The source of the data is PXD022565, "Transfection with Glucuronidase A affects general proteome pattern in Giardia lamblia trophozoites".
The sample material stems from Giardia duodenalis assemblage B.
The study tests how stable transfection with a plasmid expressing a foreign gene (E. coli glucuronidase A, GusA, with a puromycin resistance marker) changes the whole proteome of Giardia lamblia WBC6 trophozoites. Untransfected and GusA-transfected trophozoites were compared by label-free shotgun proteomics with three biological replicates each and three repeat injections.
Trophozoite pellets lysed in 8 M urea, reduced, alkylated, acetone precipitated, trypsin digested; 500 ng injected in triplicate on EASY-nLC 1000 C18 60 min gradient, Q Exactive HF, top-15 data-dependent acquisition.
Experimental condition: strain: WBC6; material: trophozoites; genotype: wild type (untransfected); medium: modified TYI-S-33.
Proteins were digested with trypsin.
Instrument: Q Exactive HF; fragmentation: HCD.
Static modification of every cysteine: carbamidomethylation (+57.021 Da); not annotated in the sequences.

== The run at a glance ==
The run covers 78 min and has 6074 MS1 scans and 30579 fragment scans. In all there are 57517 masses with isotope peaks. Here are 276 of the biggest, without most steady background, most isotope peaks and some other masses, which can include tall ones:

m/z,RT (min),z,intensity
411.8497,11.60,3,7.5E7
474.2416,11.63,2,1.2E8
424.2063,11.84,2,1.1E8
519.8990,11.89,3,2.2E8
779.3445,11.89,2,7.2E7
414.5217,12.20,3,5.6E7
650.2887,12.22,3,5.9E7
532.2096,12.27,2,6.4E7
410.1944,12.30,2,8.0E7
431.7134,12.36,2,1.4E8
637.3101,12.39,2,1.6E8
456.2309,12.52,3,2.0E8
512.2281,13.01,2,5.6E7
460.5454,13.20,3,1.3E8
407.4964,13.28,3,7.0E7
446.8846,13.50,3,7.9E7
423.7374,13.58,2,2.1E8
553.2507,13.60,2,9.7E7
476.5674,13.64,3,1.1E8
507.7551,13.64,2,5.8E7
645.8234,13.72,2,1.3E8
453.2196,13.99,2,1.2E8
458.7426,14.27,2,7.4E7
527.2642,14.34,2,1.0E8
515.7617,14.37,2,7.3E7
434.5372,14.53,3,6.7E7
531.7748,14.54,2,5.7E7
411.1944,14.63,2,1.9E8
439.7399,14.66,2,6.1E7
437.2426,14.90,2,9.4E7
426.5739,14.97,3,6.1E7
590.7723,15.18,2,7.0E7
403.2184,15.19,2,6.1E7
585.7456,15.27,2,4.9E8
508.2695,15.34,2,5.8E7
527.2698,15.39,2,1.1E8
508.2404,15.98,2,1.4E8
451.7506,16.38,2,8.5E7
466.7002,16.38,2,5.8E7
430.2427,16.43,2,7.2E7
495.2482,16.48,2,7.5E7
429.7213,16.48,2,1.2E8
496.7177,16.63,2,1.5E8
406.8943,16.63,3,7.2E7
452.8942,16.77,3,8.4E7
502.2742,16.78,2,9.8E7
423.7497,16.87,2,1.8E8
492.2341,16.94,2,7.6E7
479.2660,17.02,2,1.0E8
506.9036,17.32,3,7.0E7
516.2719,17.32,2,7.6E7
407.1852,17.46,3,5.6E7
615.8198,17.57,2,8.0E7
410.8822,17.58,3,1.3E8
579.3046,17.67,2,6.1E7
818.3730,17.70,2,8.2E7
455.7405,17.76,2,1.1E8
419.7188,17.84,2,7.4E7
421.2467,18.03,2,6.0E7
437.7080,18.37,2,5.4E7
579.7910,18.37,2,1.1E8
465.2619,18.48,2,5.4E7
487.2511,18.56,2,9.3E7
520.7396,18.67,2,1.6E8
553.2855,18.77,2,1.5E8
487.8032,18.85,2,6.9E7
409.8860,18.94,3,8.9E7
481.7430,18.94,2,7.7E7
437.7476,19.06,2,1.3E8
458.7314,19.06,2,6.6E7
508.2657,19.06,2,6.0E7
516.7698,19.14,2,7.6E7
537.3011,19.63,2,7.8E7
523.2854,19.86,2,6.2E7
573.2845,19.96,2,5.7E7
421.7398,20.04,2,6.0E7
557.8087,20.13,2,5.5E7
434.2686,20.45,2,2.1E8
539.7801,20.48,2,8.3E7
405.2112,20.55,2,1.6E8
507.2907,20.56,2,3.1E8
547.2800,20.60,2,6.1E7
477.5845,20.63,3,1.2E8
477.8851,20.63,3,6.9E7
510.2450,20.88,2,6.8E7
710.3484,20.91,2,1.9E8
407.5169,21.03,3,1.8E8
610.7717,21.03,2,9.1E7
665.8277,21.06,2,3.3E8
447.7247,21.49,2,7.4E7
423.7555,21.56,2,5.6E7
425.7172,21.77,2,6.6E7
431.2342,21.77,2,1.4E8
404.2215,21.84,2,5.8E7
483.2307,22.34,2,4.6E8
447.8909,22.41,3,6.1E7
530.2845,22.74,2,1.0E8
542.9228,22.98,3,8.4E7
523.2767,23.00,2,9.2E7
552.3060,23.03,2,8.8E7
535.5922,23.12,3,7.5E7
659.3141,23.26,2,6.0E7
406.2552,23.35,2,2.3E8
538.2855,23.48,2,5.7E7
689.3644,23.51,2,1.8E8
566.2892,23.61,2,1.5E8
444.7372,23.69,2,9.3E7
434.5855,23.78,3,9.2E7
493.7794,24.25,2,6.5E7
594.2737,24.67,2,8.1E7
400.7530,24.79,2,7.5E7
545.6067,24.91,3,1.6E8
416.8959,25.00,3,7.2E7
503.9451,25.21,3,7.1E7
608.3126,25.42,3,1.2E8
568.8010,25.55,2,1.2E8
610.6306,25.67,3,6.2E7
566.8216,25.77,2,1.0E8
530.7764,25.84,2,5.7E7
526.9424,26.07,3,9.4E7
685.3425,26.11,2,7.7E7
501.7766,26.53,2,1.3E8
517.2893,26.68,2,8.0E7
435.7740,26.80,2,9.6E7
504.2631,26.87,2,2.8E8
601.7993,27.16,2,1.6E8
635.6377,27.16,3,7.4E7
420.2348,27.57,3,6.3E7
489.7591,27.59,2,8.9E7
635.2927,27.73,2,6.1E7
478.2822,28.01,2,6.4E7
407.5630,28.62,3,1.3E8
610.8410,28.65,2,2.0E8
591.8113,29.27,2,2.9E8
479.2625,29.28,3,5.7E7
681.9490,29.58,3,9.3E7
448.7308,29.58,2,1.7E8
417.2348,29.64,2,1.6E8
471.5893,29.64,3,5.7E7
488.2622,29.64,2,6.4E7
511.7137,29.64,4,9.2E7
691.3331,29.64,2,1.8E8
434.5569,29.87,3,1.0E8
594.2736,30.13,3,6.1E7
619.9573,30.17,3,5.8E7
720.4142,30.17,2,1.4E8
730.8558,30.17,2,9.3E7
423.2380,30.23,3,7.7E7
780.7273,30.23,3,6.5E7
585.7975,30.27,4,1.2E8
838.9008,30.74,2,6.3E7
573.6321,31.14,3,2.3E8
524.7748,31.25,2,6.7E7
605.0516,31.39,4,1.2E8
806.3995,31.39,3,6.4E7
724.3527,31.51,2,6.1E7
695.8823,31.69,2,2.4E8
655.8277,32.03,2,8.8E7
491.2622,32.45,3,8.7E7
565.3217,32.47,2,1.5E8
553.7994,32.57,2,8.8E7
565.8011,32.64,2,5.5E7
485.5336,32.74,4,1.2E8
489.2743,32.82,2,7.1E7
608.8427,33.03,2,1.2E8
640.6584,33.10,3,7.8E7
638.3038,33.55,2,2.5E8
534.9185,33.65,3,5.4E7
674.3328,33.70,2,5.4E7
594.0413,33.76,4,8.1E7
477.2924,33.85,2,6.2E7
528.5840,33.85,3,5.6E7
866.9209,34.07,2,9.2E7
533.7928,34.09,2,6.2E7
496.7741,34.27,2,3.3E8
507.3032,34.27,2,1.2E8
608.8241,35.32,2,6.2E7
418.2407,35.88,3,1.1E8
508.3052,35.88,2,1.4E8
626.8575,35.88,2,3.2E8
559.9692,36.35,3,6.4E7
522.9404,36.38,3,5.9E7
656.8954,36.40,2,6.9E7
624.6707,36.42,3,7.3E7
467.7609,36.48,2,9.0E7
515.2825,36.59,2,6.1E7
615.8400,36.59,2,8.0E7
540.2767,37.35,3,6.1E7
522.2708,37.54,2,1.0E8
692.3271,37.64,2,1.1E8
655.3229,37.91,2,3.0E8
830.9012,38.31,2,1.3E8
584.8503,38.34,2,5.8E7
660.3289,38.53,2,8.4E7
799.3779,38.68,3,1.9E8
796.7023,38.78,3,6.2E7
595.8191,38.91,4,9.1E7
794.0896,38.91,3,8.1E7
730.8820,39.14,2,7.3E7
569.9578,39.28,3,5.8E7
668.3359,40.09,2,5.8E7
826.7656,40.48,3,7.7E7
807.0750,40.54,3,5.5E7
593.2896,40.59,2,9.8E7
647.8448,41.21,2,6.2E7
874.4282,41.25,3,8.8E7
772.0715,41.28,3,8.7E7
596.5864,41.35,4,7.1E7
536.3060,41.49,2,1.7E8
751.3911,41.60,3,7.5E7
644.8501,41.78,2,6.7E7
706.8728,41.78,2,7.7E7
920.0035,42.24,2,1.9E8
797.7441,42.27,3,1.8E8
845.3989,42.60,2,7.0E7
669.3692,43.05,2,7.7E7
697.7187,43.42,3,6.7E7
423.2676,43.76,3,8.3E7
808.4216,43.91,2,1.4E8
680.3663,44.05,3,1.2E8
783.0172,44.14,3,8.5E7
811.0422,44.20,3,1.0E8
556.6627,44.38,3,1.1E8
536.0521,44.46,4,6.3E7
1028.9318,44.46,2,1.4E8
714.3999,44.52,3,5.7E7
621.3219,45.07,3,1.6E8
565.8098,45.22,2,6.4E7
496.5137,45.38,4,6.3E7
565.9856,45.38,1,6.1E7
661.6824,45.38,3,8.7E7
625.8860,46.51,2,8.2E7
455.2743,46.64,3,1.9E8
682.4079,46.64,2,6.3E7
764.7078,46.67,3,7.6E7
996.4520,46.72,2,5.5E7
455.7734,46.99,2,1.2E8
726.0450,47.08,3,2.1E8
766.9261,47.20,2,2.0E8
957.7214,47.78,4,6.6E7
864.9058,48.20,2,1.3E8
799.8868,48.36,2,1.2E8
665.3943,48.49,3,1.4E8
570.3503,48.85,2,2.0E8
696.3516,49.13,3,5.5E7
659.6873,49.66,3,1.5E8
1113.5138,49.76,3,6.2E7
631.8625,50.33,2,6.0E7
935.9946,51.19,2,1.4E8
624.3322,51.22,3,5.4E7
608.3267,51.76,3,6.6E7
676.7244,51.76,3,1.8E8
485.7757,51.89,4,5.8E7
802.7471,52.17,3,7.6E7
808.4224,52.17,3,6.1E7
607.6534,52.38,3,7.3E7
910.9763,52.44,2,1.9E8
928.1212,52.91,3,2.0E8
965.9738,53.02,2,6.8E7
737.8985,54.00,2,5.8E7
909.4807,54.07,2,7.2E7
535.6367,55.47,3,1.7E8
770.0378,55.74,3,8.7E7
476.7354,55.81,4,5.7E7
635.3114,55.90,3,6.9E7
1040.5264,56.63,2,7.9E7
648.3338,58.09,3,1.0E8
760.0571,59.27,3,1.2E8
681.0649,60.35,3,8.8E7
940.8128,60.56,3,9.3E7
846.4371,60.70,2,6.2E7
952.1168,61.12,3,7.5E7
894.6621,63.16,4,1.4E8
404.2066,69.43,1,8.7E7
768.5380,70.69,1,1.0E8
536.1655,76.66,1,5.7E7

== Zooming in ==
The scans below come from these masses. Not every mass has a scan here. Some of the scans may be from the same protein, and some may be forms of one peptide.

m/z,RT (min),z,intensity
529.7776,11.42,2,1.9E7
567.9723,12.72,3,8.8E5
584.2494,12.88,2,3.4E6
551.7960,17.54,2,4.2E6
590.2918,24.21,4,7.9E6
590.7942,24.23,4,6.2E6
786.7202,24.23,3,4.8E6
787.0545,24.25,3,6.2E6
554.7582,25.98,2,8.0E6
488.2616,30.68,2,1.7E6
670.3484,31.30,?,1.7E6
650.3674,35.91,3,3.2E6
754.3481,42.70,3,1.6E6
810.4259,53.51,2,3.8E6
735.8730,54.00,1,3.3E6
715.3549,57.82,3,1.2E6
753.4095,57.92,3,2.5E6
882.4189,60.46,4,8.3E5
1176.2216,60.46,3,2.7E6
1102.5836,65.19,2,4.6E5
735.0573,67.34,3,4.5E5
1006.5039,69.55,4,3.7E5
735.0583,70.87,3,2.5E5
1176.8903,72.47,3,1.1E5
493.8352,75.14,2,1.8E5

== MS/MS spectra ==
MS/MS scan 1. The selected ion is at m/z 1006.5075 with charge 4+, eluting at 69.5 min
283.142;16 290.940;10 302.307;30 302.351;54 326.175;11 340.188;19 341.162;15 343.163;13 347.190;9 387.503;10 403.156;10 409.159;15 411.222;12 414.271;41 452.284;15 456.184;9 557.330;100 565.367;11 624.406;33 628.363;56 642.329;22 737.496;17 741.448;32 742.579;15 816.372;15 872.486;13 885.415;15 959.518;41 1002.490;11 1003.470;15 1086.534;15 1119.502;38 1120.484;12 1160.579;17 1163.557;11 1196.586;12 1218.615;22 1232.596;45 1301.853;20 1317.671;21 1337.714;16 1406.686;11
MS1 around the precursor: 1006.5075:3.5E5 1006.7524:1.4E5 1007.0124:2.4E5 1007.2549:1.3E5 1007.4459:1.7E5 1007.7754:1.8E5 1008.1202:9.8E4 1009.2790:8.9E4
Fragment annotation: 347.190 y3 | 557.330 y5 | 628.363 y6 | 741.448 y7 | 872.486 y8 | 959.518 y9 | 1218.615 y11 | 1317.671 y12 | 1086.534 y20²⁺ | 1119.502 b10 | 1232.596 b11 | 340.188 internal PLE | 411.222 internal APLE
Proposed peptide: DREAGIQDSFLWTALFYAAQNGHLVCVSMLAPLEAK via the M+1 peak
Estimated confidence: likely, 75%
Competing matches: DREAGIQDSFLWTALFYAAQN[Deamidated]GHLVCVSMLAPLEAK, long shot, 15%

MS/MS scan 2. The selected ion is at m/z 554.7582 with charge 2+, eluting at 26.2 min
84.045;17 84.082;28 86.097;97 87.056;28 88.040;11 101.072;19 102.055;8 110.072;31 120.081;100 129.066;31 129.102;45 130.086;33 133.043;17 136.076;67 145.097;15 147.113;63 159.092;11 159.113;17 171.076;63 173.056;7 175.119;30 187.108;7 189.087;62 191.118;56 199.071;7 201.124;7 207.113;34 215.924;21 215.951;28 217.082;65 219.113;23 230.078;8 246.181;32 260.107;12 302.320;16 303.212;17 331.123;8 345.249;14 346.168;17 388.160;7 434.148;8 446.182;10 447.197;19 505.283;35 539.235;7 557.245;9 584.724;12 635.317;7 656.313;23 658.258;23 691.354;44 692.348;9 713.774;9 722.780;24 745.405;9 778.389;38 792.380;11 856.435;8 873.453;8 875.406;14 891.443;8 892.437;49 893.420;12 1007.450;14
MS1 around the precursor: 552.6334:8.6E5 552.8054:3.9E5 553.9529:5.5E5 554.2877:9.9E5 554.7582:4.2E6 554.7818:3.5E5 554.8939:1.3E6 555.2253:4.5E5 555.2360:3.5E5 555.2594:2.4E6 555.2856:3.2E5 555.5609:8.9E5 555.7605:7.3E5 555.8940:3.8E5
Fragment annotation: 147.113 y1 | 246.181 y2 | 345.249 y3 | 505.283 y4 | 691.354 y5 | 778.389 y6 | 892.437 y7 | 1007.450 y8 | 217.082 b2 | 331.123 b3 | 129.102 y1-H2O | 130.086 y1-NH3 | 875.406 y7-NH3 | 199.071 b2-H2O | 189.087 a2 | 388.160 internal NSW | 434.148 internal SWC | 446.182 internal WCV | 84.082 imm. K-NH3 | 87.056 imm. N | 88.040 imm. D | 133.043 imm. C(cam) | 159.092 imm. W
Proposed peptide: TDNSWCVVK
Estimated confidence: near certain, 99%

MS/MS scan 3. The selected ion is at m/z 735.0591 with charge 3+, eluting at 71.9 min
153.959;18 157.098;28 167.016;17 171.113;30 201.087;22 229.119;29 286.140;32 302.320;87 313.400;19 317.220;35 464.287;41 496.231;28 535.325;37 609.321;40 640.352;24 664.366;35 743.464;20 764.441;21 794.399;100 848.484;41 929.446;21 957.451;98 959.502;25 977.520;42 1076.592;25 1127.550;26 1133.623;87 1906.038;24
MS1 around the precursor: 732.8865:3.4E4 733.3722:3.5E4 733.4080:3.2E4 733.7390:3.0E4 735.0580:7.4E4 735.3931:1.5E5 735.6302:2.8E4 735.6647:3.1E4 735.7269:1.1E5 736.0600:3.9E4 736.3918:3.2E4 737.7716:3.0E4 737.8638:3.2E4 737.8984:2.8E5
Fragment annotation: 317.220 y3 | 464.287 y4 | 535.325 y5 | 664.366 y6 | 848.484 y8 | 977.520 y9 | 1076.592 y10 | 1133.623 y11 | 1906.038 y19 | 496.231 b4 | 609.321 b5 | 794.399 b8 | 957.451 b9 | 1127.550 b11 | 959.502 y9-H2O | 157.098 internal GV | 171.113 internal IG | 201.087 internal AE | 229.119 internal VE | 286.140 internal GVE
Proposed peptide: HCVVIGAGYIGVELAEAFGLK
Estimated confidence: near certain, 99%

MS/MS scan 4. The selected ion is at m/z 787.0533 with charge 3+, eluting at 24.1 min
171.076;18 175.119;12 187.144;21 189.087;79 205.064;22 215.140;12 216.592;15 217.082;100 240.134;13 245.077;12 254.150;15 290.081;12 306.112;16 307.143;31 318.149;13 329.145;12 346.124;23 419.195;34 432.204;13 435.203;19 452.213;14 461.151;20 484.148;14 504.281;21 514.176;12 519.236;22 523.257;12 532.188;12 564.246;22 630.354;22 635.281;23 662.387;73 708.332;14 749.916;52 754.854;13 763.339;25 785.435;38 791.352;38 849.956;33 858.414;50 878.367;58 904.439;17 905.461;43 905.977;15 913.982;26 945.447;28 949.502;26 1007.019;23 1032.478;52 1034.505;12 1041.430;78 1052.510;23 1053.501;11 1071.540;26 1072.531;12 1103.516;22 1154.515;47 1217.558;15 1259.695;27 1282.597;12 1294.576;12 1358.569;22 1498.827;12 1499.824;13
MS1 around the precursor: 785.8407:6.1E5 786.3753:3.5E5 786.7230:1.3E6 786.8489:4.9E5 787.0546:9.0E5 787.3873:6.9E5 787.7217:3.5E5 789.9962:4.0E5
Fragment annotation: 662.387 y6 | 1259.695 y11 | 630.354 y11²⁺ | 1498.827 y14 | 749.916 y14²⁺ | 785.435 y15²⁺ | 849.956 y16²⁺ | 913.982 y17²⁺ | 949.502 y18²⁺ | 1007.019 y19²⁺ | 1071.540 y20²⁺ | 217.082 b2 | 346.124 b3 | 461.151 b4 | 532.188 b5 | 514.176 b5-H2O | 189.087 a2 | 240.134 internal APA | 329.145 internal AQE | 1499.824 y14 iso1
Proposed peptide: SEEDAQEAPAAPKKEDPYAALK via the M+1 peak
Estimated confidence: very likely, 90%

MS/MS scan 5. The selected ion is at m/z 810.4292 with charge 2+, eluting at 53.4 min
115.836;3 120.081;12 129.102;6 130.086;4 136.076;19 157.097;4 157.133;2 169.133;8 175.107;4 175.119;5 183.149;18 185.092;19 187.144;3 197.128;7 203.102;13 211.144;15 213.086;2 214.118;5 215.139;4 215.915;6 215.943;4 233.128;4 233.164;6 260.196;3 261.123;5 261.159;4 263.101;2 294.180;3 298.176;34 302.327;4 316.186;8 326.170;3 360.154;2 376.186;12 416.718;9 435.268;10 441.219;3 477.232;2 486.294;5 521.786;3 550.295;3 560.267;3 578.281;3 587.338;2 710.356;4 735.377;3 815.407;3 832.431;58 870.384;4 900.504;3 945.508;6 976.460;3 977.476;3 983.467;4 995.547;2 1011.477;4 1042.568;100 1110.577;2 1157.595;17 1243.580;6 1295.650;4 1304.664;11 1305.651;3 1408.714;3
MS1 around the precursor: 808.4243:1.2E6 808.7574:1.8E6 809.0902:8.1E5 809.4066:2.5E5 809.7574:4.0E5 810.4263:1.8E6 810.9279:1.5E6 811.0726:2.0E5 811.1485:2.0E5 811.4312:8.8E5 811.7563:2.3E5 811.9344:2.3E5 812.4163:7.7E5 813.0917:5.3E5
Fragment annotation: 175.119 y1 | 435.268 y3 | 550.295 y4 | 735.377 y6 | 832.431 y7 | 416.718 y7²⁺ | 945.508 y8 | 1042.568 y9 | 521.786 y9²⁺ | 1157.595 y10 | 1304.664 y11 | 203.102 b2 | 316.186 b3 | 578.281 b5 | 815.407 y7-NH3 | 185.092 b2-H2O | 298.176 b3-H2O | 560.267 b5-H2O | 175.107 a2 | 183.149 internal PL-CO | 187.144 internal TL-CO | 197.128 internal TL-H2O | 211.144 internal PL | 213.086 internal DP | 215.139 internal TL | 233.164 internal LF-CO | 261.159 internal LF | 263.101 internal FD | 326.170 internal DPL | 360.154 internal FDP | 376.186 internal LFD | 477.232 internal TLFD | 120.081 imm. F
Proposed peptide: TTLFDPLPGQDLFR
Estimated confidence: very likely, 90%

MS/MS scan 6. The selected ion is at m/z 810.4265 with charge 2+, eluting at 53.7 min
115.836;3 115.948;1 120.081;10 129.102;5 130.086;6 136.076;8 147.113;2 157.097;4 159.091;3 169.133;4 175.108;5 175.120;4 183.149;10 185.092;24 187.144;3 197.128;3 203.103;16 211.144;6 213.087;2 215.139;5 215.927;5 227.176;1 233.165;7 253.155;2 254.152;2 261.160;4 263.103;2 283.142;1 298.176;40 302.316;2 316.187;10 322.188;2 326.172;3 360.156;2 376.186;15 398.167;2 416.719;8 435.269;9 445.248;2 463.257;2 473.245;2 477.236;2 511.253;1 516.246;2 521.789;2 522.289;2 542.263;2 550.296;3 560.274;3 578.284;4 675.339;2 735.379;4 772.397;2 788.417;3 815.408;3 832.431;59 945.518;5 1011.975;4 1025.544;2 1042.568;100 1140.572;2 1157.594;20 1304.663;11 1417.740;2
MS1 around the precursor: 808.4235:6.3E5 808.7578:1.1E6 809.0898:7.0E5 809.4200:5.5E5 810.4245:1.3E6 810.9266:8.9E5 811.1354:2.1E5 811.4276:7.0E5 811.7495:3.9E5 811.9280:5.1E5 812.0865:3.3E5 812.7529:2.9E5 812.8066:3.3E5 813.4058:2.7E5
Same precursor as scan 5 and at about the same time. Shared peaks include scan 5's y6, y7, y7²⁺, y8, y9, y9²⁺, y10 and y11.
Fragment annotation: 175.120 y1 | 322.188 y2 | 435.269 y3 | 550.296 y4 | 735.379 y6 | 832.431 y7 | 416.719 y7²⁺ | 945.518 y8 | 1042.568 y9 | 521.789 y9²⁺ | 1157.594 y10 | 1304.663 y11 | 1417.740 y12 | 203.103 b2 | 316.187 b3 | 463.257 b4 | 578.284 b5 | 675.339 b6 | 788.417 b7 | 815.408 y7-NH3 | 1025.544 y9-NH3 | 1140.572 y10-NH3 | 185.092 b2-H2O | 298.176 b3-H2O | 445.248 b4-H2O | 560.274 b5-H2O | 175.108 a2 | 183.149 internal PL-CO | 187.144 internal TL-CO | 197.128 internal TL-H2O | 211.144 internal PL | 213.087 internal DP | 215.139 internal TL | 233.165 internal LF-CO | 261.160 internal LF | 263.103 internal FD | 283.142 internal PGQ | 326.172 internal DPL | 360.156 internal FDP | 376.186 internal LFD | 398.167 internal PGQD | 477.236 internal TLFD | 511.253 internal PGQDL | 120.081 imm. F | 522.289 y9²⁺ iso1
Proposed peptide: TTLFDPLPGQDLFR
Estimated confidence: near certain, 99%

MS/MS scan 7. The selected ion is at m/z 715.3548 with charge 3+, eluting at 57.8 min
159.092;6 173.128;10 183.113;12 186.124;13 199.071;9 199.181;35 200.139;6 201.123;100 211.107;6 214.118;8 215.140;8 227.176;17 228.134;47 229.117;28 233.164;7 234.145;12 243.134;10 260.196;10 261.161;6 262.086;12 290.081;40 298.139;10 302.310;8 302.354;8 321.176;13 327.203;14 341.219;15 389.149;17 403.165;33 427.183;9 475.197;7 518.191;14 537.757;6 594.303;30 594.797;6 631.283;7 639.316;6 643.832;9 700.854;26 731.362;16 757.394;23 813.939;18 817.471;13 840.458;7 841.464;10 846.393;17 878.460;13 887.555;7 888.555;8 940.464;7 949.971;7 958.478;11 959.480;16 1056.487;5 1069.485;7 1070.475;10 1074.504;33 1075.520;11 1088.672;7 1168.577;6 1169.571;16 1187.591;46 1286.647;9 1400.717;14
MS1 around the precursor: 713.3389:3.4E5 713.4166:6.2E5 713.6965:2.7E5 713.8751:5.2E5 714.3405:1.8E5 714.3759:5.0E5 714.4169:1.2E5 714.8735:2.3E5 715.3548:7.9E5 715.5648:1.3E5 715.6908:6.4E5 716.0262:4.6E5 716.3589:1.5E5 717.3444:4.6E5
Fragment annotation: 234.145 y2 | 321.176 y3 | 594.303 y6 | 731.362 y7 | 846.393 y8 | 959.480 y9 | 1074.504 y10 | 537.757 y10²⁺ | 1187.591 y11 | 1286.647 y12 | 643.832 y12²⁺ | 700.854 y13²⁺ | 757.394 y14²⁺ | 813.939 y15²⁺ | 878.460 y16²⁺ | 958.478 y17²⁺ | 639.316 y17³⁺ | 229.117 b2 | 389.149 b3 | 518.191 b4 | 1056.487 y10-H2O | 1169.571 y11-H2O | 949.971 y17-NH3²⁺ | 211.107 b2-H2O | 201.123 a2 | 186.124 internal NV-CO | 199.181 internal LL-CO | 200.139 internal LN-CO | 214.118 internal NV | 215.140 internal EL-CO | 227.176 internal LL | 228.134 internal LN | 243.134 internal EL | 262.086 internal CE-CO | 290.081 internal CE | 327.203 internal LNV | 341.219 internal LLN | 403.165 internal LCE
Proposed peptide: DLCELLNVLDIDHSSVSSK
Estimated confidence: near certain, 99%

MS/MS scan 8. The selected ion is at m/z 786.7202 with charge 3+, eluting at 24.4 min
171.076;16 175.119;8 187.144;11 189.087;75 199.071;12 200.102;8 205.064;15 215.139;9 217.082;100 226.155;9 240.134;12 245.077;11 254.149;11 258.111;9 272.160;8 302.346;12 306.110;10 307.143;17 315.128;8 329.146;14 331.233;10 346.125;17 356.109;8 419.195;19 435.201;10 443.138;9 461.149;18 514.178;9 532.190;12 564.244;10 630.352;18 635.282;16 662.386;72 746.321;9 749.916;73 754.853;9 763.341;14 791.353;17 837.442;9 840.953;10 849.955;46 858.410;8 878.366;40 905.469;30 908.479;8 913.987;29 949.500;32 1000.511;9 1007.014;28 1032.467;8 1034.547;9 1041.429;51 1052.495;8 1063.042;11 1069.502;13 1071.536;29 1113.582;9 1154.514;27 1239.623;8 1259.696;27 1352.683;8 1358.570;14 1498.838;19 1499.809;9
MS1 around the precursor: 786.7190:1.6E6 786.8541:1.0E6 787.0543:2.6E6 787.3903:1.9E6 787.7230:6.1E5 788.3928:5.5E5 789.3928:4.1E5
Fragment annotation: 331.233 y3 | 662.386 y6 | 1034.547 y9 | 1259.696 y11 | 630.352 y11²⁺ | 1498.838 y14 | 749.916 y14²⁺ | 849.955 y16²⁺ | 913.987 y17²⁺ | 949.500 y18²⁺ | 1007.014 y19²⁺ | 1071.536 y20²⁺ | 217.082 b2 | 346.125 b3 | 461.149 b4 | 532.190 b5 | 840.953 y16-H2O²⁺ | 905.469 y17-NH3²⁺ | 199.071 b2-H2O | 443.138 b4-H2O | 514.178 b5-H2O | 189.087 a2 | 200.102 internal AQ | 226.155 internal PK | 240.134 internal APA | 245.077 internal ED | 315.128 internal DAQ | 329.146 internal AQE
Proposed peptide: SEEDAQEAPAAPKKEDPYAALK
Estimated confidence: very likely, 90%
Probable second peptide in the scan: ITGM[Oxidation]LYDQAEQCK/2 at m/z 786.85, with 215.139 b2 | 272.160 b3 | 307.143 y2 | 419.195 b4 | 435.201 y3 | 564.244 y4 | 635.282 y5 | 763.341 y6 | 878.366 y7 | 1041.429 y8 | 1154.514 y9 | 1358.570 y11

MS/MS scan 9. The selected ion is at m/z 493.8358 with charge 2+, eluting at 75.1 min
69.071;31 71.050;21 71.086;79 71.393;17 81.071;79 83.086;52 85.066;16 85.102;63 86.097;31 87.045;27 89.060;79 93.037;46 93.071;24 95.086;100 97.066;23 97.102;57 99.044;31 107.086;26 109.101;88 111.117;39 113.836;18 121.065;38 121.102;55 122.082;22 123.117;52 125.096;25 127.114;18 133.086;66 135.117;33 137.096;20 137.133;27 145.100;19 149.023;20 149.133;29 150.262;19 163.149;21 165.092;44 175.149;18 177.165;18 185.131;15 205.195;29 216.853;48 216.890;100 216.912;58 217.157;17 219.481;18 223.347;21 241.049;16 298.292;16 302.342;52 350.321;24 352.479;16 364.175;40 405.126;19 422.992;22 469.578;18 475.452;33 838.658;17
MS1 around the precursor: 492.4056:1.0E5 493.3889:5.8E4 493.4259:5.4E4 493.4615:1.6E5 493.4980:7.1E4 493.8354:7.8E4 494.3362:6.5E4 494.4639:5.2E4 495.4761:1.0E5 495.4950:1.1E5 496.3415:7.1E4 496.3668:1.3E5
Fragment annotation: no assignments
Proposed peptide: unidentified

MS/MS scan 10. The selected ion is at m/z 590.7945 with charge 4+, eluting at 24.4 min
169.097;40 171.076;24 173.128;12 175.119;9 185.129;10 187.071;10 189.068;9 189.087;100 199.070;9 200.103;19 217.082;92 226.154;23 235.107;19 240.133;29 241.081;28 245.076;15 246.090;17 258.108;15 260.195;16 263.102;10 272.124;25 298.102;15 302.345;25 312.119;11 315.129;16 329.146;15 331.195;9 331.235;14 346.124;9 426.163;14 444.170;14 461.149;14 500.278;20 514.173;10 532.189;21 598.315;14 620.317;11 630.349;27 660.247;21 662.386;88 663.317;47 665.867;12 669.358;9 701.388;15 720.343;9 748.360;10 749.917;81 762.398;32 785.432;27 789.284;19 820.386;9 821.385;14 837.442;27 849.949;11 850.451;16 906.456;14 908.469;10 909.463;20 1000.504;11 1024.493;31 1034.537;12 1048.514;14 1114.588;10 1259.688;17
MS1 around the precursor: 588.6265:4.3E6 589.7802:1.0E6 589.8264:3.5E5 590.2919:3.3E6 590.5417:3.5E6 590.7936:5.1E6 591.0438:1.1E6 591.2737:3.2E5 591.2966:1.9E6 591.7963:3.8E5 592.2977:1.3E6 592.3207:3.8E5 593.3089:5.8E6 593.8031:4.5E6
Fragment annotation: 260.195 y2 | 331.235 y3 | 662.386 y6 | 906.456 y8 | 1034.537 y9 | 1259.688 y11 | 630.349 y11²⁺ | 665.867 y12²⁺ | 701.388 y13²⁺ | 749.917 y14²⁺ | 500.278 y14³⁺ | 785.432 y15²⁺ | 849.949 y16²⁺ | 217.082 b2 | 346.124 b3 | 461.149 b4 | 532.189 b5 | 660.247 b6 | 789.284 b7 | 199.070 b2-H2O | 514.173 b5-H2O | 189.087 a2 | 169.097 internal AP | 185.129 internal AL | 187.071 internal DA | 200.103 internal AQ | 226.154 internal PK | 235.107 internal YA | 240.133 internal APA | 245.076 internal ED | 258.108 internal QE | 315.129 internal DAQ | 329.146 internal AQE | 444.170 internal EDAQ | 598.315 internal PKKED | 850.451 y16²⁺ iso1
Proposed peptide: SEEDAQEAPAAPKKEDPYAALK via the M+2 peak
Estimated confidence: near certain, 99%

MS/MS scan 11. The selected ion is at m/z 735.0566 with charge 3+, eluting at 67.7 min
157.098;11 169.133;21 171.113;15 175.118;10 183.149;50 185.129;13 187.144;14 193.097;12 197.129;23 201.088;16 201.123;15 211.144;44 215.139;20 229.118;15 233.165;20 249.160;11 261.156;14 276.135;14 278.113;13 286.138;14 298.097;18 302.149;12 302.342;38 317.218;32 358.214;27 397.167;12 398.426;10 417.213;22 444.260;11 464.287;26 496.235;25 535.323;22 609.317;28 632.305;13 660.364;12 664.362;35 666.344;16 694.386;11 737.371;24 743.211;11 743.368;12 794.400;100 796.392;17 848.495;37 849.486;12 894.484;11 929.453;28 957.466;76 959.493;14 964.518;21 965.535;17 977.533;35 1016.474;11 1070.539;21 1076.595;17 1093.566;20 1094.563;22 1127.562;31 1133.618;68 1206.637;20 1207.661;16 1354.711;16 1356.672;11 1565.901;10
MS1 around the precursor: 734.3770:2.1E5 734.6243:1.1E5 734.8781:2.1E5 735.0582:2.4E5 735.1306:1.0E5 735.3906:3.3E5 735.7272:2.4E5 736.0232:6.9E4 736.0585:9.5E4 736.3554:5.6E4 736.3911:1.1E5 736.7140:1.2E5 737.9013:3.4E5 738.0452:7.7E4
The same precursor as scan 3, but 4 min earlier. Shared peaks include scan 3's y3, y4, y5, y6, y8, y9, y10 and y11.
Fragment annotation: 317.218 y3 | 464.287 y4 | 535.323 y5 | 664.362 y6 | 848.495 y8 | 977.533 y9 | 1076.595 y10 | 1133.618 y11 | 298.097 b2 | 397.167 b3 | 496.235 b4 | 609.317 b5 | 666.344 b6 | 737.371 b7 | 794.400 b8 | 957.466 b9 | 1070.539 b10 | 1127.562 b11 | 157.098 internal GV | 171.113 internal IG | 185.129 internal LA | 201.088 internal AE | 201.123 internal VE-CO | 229.118 internal VE | 276.135 internal AFG | 286.138 internal GVE
Proposed peptide: HCVVIGAGYIGVELAEAFGLK
Estimated confidence: near certain, 99%

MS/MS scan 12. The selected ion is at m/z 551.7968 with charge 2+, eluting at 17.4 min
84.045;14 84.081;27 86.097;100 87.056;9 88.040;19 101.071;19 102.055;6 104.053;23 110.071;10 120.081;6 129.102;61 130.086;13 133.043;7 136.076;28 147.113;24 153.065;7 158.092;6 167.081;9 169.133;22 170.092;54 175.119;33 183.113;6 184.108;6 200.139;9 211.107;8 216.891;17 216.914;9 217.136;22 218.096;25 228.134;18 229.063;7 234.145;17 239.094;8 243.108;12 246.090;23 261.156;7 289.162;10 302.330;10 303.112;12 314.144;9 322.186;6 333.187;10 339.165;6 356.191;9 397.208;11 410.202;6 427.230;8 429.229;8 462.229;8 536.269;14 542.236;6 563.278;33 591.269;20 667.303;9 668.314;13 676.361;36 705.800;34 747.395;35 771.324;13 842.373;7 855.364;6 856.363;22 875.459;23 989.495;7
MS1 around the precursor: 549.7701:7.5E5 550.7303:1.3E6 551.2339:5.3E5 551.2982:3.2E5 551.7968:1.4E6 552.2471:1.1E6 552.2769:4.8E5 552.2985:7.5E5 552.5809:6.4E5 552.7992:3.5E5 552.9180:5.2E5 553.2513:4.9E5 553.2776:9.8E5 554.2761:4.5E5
Fragment annotation: 175.119 y1 | 333.187 y3 | 462.229 y4 | 563.278 y5 | 676.361 y6 | 747.395 y7 | 875.459 y8 | 989.495 y9 | 228.134 b2 | 356.191 b3 | 427.230 b4 | 158.092 y1-NH3 | 429.229 y8-H2O²⁺ | 211.107 b2-NH3 | 339.165 b3-NH3 | 410.202 b4-NH3 | 200.139 a2 | 314.144 internal NQA | 84.045 imm. E-H2O | 86.097 imm. L/I | 87.056 imm. N | 101.071 imm. Q | 102.055 imm. E
Proposed peptide: INQALTESAR
Estimated confidence: near certain, 99%
Probable second peptide in the scan: NMGMMGSGTSK/2 at m/z 550.73, with 147.113 y1 | 234.145 y2 | 246.090 b2 | 303.112 b3 | 536.269 y6 | 667.303 y7 | 855.364 y9

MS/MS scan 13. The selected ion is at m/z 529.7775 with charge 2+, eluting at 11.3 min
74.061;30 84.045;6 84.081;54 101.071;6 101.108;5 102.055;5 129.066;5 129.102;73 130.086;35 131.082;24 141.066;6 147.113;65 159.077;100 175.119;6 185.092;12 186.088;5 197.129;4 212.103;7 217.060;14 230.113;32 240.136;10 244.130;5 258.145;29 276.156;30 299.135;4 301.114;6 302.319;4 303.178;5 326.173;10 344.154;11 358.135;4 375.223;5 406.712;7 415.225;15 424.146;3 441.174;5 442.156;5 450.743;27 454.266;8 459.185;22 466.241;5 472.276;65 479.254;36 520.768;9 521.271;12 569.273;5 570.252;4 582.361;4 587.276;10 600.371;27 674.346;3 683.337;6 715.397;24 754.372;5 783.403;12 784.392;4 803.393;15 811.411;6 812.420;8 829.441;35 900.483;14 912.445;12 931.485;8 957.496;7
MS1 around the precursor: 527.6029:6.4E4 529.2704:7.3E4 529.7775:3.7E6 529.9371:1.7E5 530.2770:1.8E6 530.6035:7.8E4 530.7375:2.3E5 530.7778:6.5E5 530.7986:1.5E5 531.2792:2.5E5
Fragment annotation: 147.113 y1 | 276.156 y2 | 375.223 y3 | 472.276 y4 | 600.371 y5 | 715.397 y6 | 829.441 y7 | 415.225 y7²⁺ | 900.483 y8 | 450.743 y8²⁺ | 957.496 y9 | 479.254 y9²⁺ | 159.077 b2 | 230.113 b3 | 344.154 b4 | 459.185 b5 | 587.276 b6 | 783.403 b8 | 912.445 b9 | 129.102 y1-H2O | 130.086 y1-NH3 | 258.145 y2-H2O | 454.266 y4-H2O | 582.361 y5-H2O | 812.420 y7-NH3 | 406.712 y7-NH3²⁺ | 141.066 b2-H2O | 212.103 b3-H2O | 441.174 b5-H2O | 442.156 b5-NH3 | 569.273 b6-H2O | 570.252 b6-NH3 | 74.061 a1 | 131.082 a2 | 520.768 precursor-H2O²⁺ | 521.271 precursor-NH3²⁺ | 101.071 internal GA-CO | 129.066 internal GA | 186.088 internal AN | 197.129 internal PV | 244.130 internal DK | 301.114 internal AND | 326.173 internal PVE | 358.135 internal GAND | 84.045 imm. E-H2O | 84.081 imm. K-NH3 | 101.108 imm. K | 102.055 imm. E
Proposed peptide: TGANDKPVEK
Estimated confidence: near certain, 99%
Protein: Peptidyl-prolyl cis-trans isomerase (QR46_1148, A0A132NXR4)

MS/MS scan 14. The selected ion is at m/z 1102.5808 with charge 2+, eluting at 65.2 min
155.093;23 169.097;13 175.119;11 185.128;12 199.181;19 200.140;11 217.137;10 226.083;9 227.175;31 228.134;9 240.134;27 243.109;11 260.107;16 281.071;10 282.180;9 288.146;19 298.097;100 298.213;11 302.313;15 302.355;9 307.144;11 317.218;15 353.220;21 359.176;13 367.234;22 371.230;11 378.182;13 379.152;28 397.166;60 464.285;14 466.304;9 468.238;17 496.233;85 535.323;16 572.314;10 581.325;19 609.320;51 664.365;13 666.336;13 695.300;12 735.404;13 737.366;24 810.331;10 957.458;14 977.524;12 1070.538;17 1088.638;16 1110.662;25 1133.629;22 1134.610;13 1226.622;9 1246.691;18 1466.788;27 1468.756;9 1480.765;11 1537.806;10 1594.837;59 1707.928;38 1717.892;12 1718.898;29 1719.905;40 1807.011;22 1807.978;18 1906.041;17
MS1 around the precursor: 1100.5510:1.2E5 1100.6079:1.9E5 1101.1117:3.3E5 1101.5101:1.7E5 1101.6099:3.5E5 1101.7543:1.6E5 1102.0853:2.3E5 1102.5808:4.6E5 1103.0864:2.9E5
Fragment annotation: 317.218 y3 | 464.285 y4 | 535.323 y5 | 664.365 y6 | 735.404 y7 | 977.524 y9 | 1133.629 y11 | 1246.691 y12 | 1466.788 y14 | 1537.806 y15 | 1594.837 y16 | 1707.928 y17 | 1807.011 y18 | 1906.041 y19 | 298.097 b2 | 397.166 b3 | 496.233 b4 | 609.320 b5 | 666.336 b6 | 737.366 b7 | 957.458 b9 | 1070.538 b10 | 1226.622 b12 | 1468.756 b14 | 379.152 b3-H2O | 468.238 a4 | 581.325 a5 | 185.128 internal LA | 260.107 internal CV | 359.176 internal CVV
Proposed peptide: HCVVIGAGYIGVELAEAFGLK via the M+1 peak
Estimated confidence: near certain, 99%

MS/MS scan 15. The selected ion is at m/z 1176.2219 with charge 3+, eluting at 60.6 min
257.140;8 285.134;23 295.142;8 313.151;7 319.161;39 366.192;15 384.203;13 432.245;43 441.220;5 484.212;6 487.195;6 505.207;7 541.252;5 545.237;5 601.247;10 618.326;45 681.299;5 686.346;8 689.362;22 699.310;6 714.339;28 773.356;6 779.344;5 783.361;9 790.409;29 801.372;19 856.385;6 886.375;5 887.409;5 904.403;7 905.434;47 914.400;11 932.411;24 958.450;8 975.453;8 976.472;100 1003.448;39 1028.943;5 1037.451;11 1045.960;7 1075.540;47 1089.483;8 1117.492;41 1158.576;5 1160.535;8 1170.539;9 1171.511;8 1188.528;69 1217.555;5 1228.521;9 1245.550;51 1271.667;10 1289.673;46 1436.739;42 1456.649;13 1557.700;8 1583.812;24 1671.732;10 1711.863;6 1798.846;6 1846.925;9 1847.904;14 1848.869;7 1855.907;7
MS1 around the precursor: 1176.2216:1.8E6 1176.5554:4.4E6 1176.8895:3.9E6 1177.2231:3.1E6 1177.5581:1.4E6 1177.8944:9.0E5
Fragment annotation: 319.161 y3 | 432.245 y4 | 618.326 y5 | 689.362 y6 | 790.409 y7 | 905.434 y8 | 976.472 y9 | 1075.540 y10 | 1289.673 y12 | 1436.739 y13 | 1583.812 y14 | 1711.863 y15 | 1855.907 y17 | 285.134 b2 | 384.203 b3 | 441.220 b4 | 714.339 b6 | 801.372 b7 | 932.411 b8 | 1003.448 b9 | 1117.492 b10 | 1188.528 b11 | 1245.550 b12 | 1456.649 b14 | 1557.700 b15 | 779.344 b15²⁺ | 1671.732 b16 | 1045.960 b20²⁺ | 1158.576 y11-H2O | 1271.667 y12-H2O | 366.192 b3-H2O | 783.361 b7-H2O | 914.400 b8-H2O | 1171.511 b11-NH3 | 1228.521 b12-NH3 | 1037.451 b20-NH3²⁺ | 1217.555 b23-H2O²⁺ | 257.140 a2 | 686.346 a6 | 975.453 a9 | 1160.535 a11 | 1170.539 precursor-NH3³⁺ | 295.142 internal FF | 313.151 internal PNT | 484.212 internal PNTNG
Proposed peptide: HFVGCLSMANAGPNTNGSQFFLTVADTAWLDGK
Estimated confidence: near certain, 99%
Protein: Peptidyl-prolyl cis-trans isomerase (QR46_1148, A0A132NXR4)

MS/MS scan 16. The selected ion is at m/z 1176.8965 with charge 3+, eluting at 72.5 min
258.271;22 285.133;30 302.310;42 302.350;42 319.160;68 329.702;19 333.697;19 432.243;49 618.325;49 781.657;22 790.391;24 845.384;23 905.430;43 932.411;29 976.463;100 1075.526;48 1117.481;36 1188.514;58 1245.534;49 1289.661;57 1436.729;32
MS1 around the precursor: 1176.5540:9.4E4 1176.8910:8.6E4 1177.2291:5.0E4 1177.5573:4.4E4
Fragment annotation: 319.160 y3 | 432.243 y4 | 618.325 y5 | 790.391 y7 | 905.430 y8 | 976.463 y9 | 1075.526 y10 | 1289.661 y12 | 1436.729 y13 | 285.133 b2 | 932.411 b8 | 1117.481 b10 | 1188.514 b11 | 1245.534 b12
Proposed peptide: HFVGCLSMANAGPNTNGSQFFLTVADTAWLDGK via the M+2 peak
Estimated confidence: likely, 70%
Competing matches: HFVGCLSMANAGPNTN[Deamidated]GSQFFLTVADTAWLDGK via the M+1 peak, long shot, 15%
Protein: Peptidyl-prolyl cis-trans isomerase (QR46_1148, A0A132NXR4)

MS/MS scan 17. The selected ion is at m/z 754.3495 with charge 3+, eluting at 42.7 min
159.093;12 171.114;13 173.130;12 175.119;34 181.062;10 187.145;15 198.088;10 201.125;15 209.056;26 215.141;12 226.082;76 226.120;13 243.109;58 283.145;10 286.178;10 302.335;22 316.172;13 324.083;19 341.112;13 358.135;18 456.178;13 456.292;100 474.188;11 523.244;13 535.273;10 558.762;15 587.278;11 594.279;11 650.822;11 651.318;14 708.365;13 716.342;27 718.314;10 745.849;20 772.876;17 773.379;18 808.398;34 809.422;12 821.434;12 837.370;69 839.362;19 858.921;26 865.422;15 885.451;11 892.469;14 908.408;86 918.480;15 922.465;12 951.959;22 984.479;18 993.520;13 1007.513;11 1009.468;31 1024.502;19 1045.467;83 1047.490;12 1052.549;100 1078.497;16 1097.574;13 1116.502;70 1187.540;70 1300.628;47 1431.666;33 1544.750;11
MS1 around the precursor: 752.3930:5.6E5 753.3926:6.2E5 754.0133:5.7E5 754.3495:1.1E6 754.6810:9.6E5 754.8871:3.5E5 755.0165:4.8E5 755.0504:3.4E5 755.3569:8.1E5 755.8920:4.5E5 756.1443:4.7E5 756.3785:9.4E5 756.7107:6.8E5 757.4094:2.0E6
Fragment annotation: 175.119 y1 | 535.273 y4 | 837.370 y7 | 908.408 y8 | 1045.467 y9 | 523.244 y9²⁺ | 1116.502 y10 | 558.762 y10²⁺ | 1187.540 y11 | 594.279 y11²⁺ | 1300.628 y12 | 650.822 y12²⁺ | 1431.666 y13 | 716.342 y13²⁺ | 1544.750 y14 | 772.876 y14²⁺ | 808.398 y15²⁺ | 858.921 y16²⁺ | 951.959 y18²⁺ | 1009.468 y19²⁺ | 243.109 b2 | 358.135 b3 | 226.082 b2-NH3 | 341.112 b3-NH3 | 173.130 internal SL-CO | 201.125 internal SL | 286.178 internal TAL | 316.172 internal ALM | 651.318 y12²⁺ iso1 | 773.379 y14²⁺ iso1
Proposed peptide: NQDGETALMLAAHAGNMSLCR via the M+1 peak
Estimated confidence: near certain, 99%

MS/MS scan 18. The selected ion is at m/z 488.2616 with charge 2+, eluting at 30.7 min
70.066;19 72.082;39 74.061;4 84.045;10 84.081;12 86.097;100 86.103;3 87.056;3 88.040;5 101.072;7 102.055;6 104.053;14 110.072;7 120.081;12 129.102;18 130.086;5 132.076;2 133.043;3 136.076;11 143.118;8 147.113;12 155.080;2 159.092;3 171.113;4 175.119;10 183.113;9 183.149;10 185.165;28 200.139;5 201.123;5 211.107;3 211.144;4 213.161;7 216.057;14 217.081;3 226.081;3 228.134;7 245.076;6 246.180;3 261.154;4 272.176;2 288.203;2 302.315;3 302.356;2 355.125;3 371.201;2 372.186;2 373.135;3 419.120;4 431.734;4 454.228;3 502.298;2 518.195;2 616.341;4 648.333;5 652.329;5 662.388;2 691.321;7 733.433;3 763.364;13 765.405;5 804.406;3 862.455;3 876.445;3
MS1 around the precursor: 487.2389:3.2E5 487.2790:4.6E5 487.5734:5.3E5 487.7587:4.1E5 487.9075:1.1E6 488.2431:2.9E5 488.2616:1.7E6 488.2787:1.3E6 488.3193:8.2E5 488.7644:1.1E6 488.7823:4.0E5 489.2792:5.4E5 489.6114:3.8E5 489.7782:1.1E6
Fragment annotation: 147.113 y1 | 246.180 y2 | 648.333 y6 | 763.364 y7 | 876.445 y8 | 213.161 b2 | 129.102 y1-H2O | 130.086 y1-NH3 | 185.165 a2 | 419.120 internal DGMD | 72.082 imm. V | 84.081 imm. K-NH3 | 86.097 imm. L/I | 88.040 imm. D | 104.053 imm. M
Proposed peptide: VLDGMDVVK
Estimated confidence: near certain, 99%
Protein: Peptidyl-prolyl cis-trans isomerase (QR46_1148, A0A132NXR4)

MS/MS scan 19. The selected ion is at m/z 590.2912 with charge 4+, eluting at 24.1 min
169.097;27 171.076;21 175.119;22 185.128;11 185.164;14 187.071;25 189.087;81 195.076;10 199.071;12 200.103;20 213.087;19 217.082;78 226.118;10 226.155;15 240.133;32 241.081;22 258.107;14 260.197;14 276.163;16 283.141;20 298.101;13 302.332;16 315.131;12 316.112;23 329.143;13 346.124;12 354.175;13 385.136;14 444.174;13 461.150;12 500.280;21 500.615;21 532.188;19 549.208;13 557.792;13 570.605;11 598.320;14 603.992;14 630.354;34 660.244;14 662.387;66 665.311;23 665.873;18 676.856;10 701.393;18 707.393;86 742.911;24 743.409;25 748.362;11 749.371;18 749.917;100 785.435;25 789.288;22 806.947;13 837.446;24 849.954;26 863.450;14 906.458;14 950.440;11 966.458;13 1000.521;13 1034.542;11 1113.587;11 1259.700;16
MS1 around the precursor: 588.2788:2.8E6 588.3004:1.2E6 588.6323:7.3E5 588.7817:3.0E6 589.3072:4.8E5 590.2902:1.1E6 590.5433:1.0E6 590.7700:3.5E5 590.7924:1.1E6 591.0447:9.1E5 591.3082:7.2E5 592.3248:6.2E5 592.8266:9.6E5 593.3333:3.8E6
Same neutral mass as scan 8, in a different charge state and at about the same time. Recurring here: scan 8's b4, b5, y6, y9, y11, y11²⁺, y14²⁺ and y16²⁺.
Fragment annotation: 260.197 y2 | 662.387 y6 | 906.458 y8 | 1034.542 y9 | 1259.700 y11 | 630.354 y11²⁺ | 665.873 y12²⁺ | 701.393 y13²⁺ | 749.917 y14²⁺ | 500.280 y14³⁺ | 785.435 y15²⁺ | 849.954 y16²⁺ | 217.082 b2 | 346.124 b3 | 461.150 b4 | 532.188 b5 | 660.244 b6 | 789.288 b7 | 199.071 b2-H2O | 189.087 a2 | 169.097 internal AP | 185.128 internal AL | 187.071 internal DA | 200.103 internal AQ | 213.087 internal DP | 226.155 internal PK | 240.133 internal APA | 258.107 internal QE | 298.101 internal EDA-H2O | 315.131 internal DAQ | 316.112 internal EDA | 329.143 internal AQE | 444.174 internal EDAQ | 598.320 internal PKKED | 500.615 y14³⁺ iso1
Proposed peptide: SEEDAQEAPAAPKKEDPYAALK
Estimated confidence: near certain, 99%

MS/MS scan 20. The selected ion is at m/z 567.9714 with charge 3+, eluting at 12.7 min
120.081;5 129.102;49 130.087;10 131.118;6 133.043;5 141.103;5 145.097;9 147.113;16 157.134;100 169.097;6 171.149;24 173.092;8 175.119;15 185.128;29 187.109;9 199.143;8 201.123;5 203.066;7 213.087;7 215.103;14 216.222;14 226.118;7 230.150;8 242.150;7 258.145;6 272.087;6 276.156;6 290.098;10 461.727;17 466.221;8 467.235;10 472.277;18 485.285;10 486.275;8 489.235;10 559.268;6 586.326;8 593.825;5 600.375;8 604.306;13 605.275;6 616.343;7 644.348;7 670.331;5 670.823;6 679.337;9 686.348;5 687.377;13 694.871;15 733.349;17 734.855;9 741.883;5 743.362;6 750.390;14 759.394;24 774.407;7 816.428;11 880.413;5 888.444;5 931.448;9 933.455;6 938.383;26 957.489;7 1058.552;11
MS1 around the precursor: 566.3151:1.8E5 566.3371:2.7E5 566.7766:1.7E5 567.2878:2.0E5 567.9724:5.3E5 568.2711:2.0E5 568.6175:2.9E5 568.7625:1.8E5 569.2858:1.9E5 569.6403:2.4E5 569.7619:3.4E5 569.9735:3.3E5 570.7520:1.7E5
Relative to scan 13, the neutral mass is about 643.35 Da heavier. The peaks in common include that scan's y1, y2, y4, y5 and y9.
Fragment annotation: 147.113 y1 | 276.156 y2 | 472.277 y4 | 600.375 y5 | 957.489 y9 | 1058.552 y10 | 593.825 y11²⁺ | 644.348 y12²⁺ | 694.871 y13²⁺ | 759.394 y14²⁺ | 185.128 b2 | 129.102 y1-H2O | 130.087 y1-NH3 | 258.145 y2-H2O | 750.390 y14-H2O²⁺ | 157.134 a2
Proposed peptide: AIETTKTGANDKPVEK
Estimated confidence: near certain, 99%
Protein: Peptidyl-prolyl cis-trans isomerase (QR46_1148, A0A132NXR4)

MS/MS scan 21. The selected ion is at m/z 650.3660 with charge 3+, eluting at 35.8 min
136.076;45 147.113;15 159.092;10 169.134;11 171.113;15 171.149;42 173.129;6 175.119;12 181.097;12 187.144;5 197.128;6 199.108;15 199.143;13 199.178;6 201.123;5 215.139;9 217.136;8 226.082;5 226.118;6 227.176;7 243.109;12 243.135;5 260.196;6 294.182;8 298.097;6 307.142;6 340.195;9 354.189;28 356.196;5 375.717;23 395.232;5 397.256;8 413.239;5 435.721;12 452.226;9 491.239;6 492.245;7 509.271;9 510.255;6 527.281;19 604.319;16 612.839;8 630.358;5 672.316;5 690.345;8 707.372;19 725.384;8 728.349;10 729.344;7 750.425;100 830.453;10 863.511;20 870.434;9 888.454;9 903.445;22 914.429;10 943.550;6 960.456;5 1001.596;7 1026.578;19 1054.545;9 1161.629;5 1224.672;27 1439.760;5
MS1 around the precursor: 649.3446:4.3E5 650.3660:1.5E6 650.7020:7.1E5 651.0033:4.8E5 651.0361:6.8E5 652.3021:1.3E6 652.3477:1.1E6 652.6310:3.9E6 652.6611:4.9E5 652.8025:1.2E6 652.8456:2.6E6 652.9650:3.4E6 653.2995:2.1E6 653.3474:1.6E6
Fragment annotation: 147.113 y1 | 260.196 y2 | 397.256 y3 | 750.425 y6 | 375.717 y6²⁺ | 863.511 y7 | 1026.578 y8 | 1224.672 y10 | 612.839 y10²⁺ | 1439.760 y12 | 199.143 b2 | 604.319 y10-NH3²⁺ | 171.149 a2 | 169.134 internal VP-CO | 171.113 internal PT-CO | 181.097 internal PT-H2O | 187.144 internal TI-CO | 197.128 internal VP | 199.108 internal PT | 215.139 internal TI | 226.118 internal PQ | 413.239 internal PTIT | 491.239 internal PQQH | 527.281 internal PTITN | 136.076 imm. Y
Proposed peptide: VVPTITNPTYLPQQHIK
Estimated confidence: near certain, 99%

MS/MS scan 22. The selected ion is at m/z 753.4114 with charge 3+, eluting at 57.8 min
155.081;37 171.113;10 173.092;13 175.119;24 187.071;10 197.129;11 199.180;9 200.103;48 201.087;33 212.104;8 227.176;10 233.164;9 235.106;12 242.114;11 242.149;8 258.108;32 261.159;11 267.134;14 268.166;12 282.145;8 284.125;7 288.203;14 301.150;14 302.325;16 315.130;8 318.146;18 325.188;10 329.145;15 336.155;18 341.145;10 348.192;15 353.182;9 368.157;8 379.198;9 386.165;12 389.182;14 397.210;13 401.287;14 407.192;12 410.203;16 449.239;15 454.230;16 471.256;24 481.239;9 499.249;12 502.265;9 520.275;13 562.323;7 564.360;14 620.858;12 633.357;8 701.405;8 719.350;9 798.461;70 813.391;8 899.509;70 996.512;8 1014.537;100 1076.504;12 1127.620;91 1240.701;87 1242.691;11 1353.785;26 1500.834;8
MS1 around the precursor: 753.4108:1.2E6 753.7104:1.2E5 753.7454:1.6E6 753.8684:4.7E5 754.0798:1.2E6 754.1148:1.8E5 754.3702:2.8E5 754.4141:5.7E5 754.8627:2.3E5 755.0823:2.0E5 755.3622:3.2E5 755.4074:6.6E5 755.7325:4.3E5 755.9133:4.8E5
Fragment annotation: 175.119 y1 | 288.203 y2 | 401.287 y3 | 701.405 y5 | 798.461 y6 | 899.509 y7 | 1014.537 y8 | 1127.620 y9 | 1240.701 y10 | 620.858 y10²⁺ | 1353.785 y11 | 200.103 b3 | 329.145 b4 | 386.165 b5 | 499.249 b6 | 368.157 b5-H2O | 481.239 b6-H2O | 301.150 a4 | 471.256 a6 | 155.081 internal AT-H2O | 171.113 internal GL | 173.092 internal AT | 187.071 internal EG | 199.180 internal IL-CO | 201.087 internal AE | 227.176 internal IL | 233.164 internal FI-CO | 235.106 internal SF | 242.149 internal GLA | 258.108 internal GAE | 261.159 internal FI | 315.130 internal GAEG | 318.146 internal TSF-H2O | 336.155 internal TSF | 348.192 internal SFI | 407.192 internal ATSF | 449.239 internal TSFI
Proposed peptide: AGAEGLATSFILLDTPHYILR
Estimated confidence: near certain, 99%

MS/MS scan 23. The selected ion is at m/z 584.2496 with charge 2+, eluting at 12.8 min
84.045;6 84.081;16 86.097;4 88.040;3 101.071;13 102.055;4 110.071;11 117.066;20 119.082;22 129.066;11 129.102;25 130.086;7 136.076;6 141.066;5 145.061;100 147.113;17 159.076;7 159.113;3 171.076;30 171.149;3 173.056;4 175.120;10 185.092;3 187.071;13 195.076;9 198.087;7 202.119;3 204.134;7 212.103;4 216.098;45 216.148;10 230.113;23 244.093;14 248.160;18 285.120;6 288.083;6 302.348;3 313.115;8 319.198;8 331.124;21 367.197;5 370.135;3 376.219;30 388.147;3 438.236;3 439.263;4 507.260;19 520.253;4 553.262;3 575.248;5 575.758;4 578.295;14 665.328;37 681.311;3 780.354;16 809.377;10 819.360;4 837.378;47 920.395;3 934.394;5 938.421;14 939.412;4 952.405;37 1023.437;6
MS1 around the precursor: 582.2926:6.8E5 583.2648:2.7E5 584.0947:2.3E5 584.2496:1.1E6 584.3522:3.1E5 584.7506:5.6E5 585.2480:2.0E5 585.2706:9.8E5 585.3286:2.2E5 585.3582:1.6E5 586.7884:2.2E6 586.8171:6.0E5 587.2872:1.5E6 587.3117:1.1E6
Fragment annotation: 147.113 y1 | 248.160 y2 | 319.198 y3 | 376.219 y4 | 507.260 y5 | 578.295 y6 | 665.328 y7 | 780.354 y8 | 837.378 y9 | 952.405 y10 | 1023.437 y11 | 145.061 b2 | 216.098 b3 | 331.124 b4 | 388.147 b5 | 129.102 y1-H2O | 130.086 y1-NH3 | 819.360 y9-H2O | 934.394 y10-H2O | 198.087 b3-H2O | 313.115 b4-H2O | 370.135 b5-H2O | 117.066 a2 | 575.248 precursor-H2O²⁺ | 101.071 internal GA-CO | 129.066 internal GA | 141.066 internal SA-H2O | 159.076 internal SA | 173.056 internal DG | 187.071 internal AD | 212.103 internal GAT-H2O | 230.113 internal GAT | 244.093 internal GAD | 288.083 internal DGD | 84.081 imm. K-NH3 | 88.040 imm. D
Proposed peptide: SGADGDSAMGATK
Estimated confidence: near certain, 99%

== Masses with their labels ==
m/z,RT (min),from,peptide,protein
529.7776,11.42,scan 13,TGANDKPVEK,Peptidyl-prolyl cis-trans isomerase (A0A132NXR4)
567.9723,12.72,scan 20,AIETTKTGANDKPVEK,Peptidyl-prolyl cis-trans isomerase (A0A132NXR4)
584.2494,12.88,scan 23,SGADGDSAMGATK,-
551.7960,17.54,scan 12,INQALTESAR,-
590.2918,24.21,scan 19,SEEDAQEAPAAPKKEDPYAALK,-
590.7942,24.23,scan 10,SEEDAQEAPAAPKKEDPYAALK via the M+2 peak,-
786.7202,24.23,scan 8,SEEDAQEAPAAPKKEDPYAALK,-
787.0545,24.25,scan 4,SEEDAQEAPAAPKKEDPYAALK via the M+1 peak,-
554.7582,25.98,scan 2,TDNSWCVVK,-
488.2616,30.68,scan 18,VLDGMDVVK,Peptidyl-prolyl cis-trans isomerase (A0A132NXR4)
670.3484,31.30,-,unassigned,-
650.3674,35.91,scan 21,VVPTITNPTYLPQQHIK,-
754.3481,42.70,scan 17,NQDGETALMLAAHAGNMSLCR via the M+1 peak,-
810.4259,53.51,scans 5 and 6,TTLFDPLPGQDLFR,-
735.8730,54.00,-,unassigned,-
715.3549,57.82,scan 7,DLCELLNVLDIDHSSVSSK,-
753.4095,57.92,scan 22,AGAEGLATSFILLDTPHYILR,-
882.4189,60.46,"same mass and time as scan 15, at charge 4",HFVGCLSMANAGPNTNGSQFFLTVADTAWLDGK,Peptidyl-prolyl cis-trans isomerase (A0A132NXR4)
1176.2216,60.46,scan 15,HFVGCLSMANAGPNTNGSQFFLTVADTAWLDGK,Peptidyl-prolyl cis-trans isomerase (A0A132NXR4)
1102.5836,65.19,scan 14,HCVVIGAGYIGVELAEAFGLK via the M+1 peak,-
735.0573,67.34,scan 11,HCVVIGAGYIGVELAEAFGLK,-
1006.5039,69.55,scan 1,DREAGIQDSFLWTALFYAAQNGHLVCVSMLAPLEAK via the M+1 peak (uncertain),-
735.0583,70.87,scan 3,HCVVIGAGYIGVELAEAFGLK,-
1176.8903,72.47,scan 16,HFVGCLSMANAGPNTNGSQFFLTVADTAWLDGK via the M+2 peak (uncertain),Peptidyl-prolyl cis-trans isomerase (A0A132NXR4)
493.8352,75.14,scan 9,unassigned,-

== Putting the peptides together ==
- Scans 13, 15, 16, 18 and 20: 4 peptides of Peptidyl-prolyl cis-trans isomerase (QR46_1148, A0A132NXR4). These scans cover residues 115-147 and 154-178 of its 188 residues.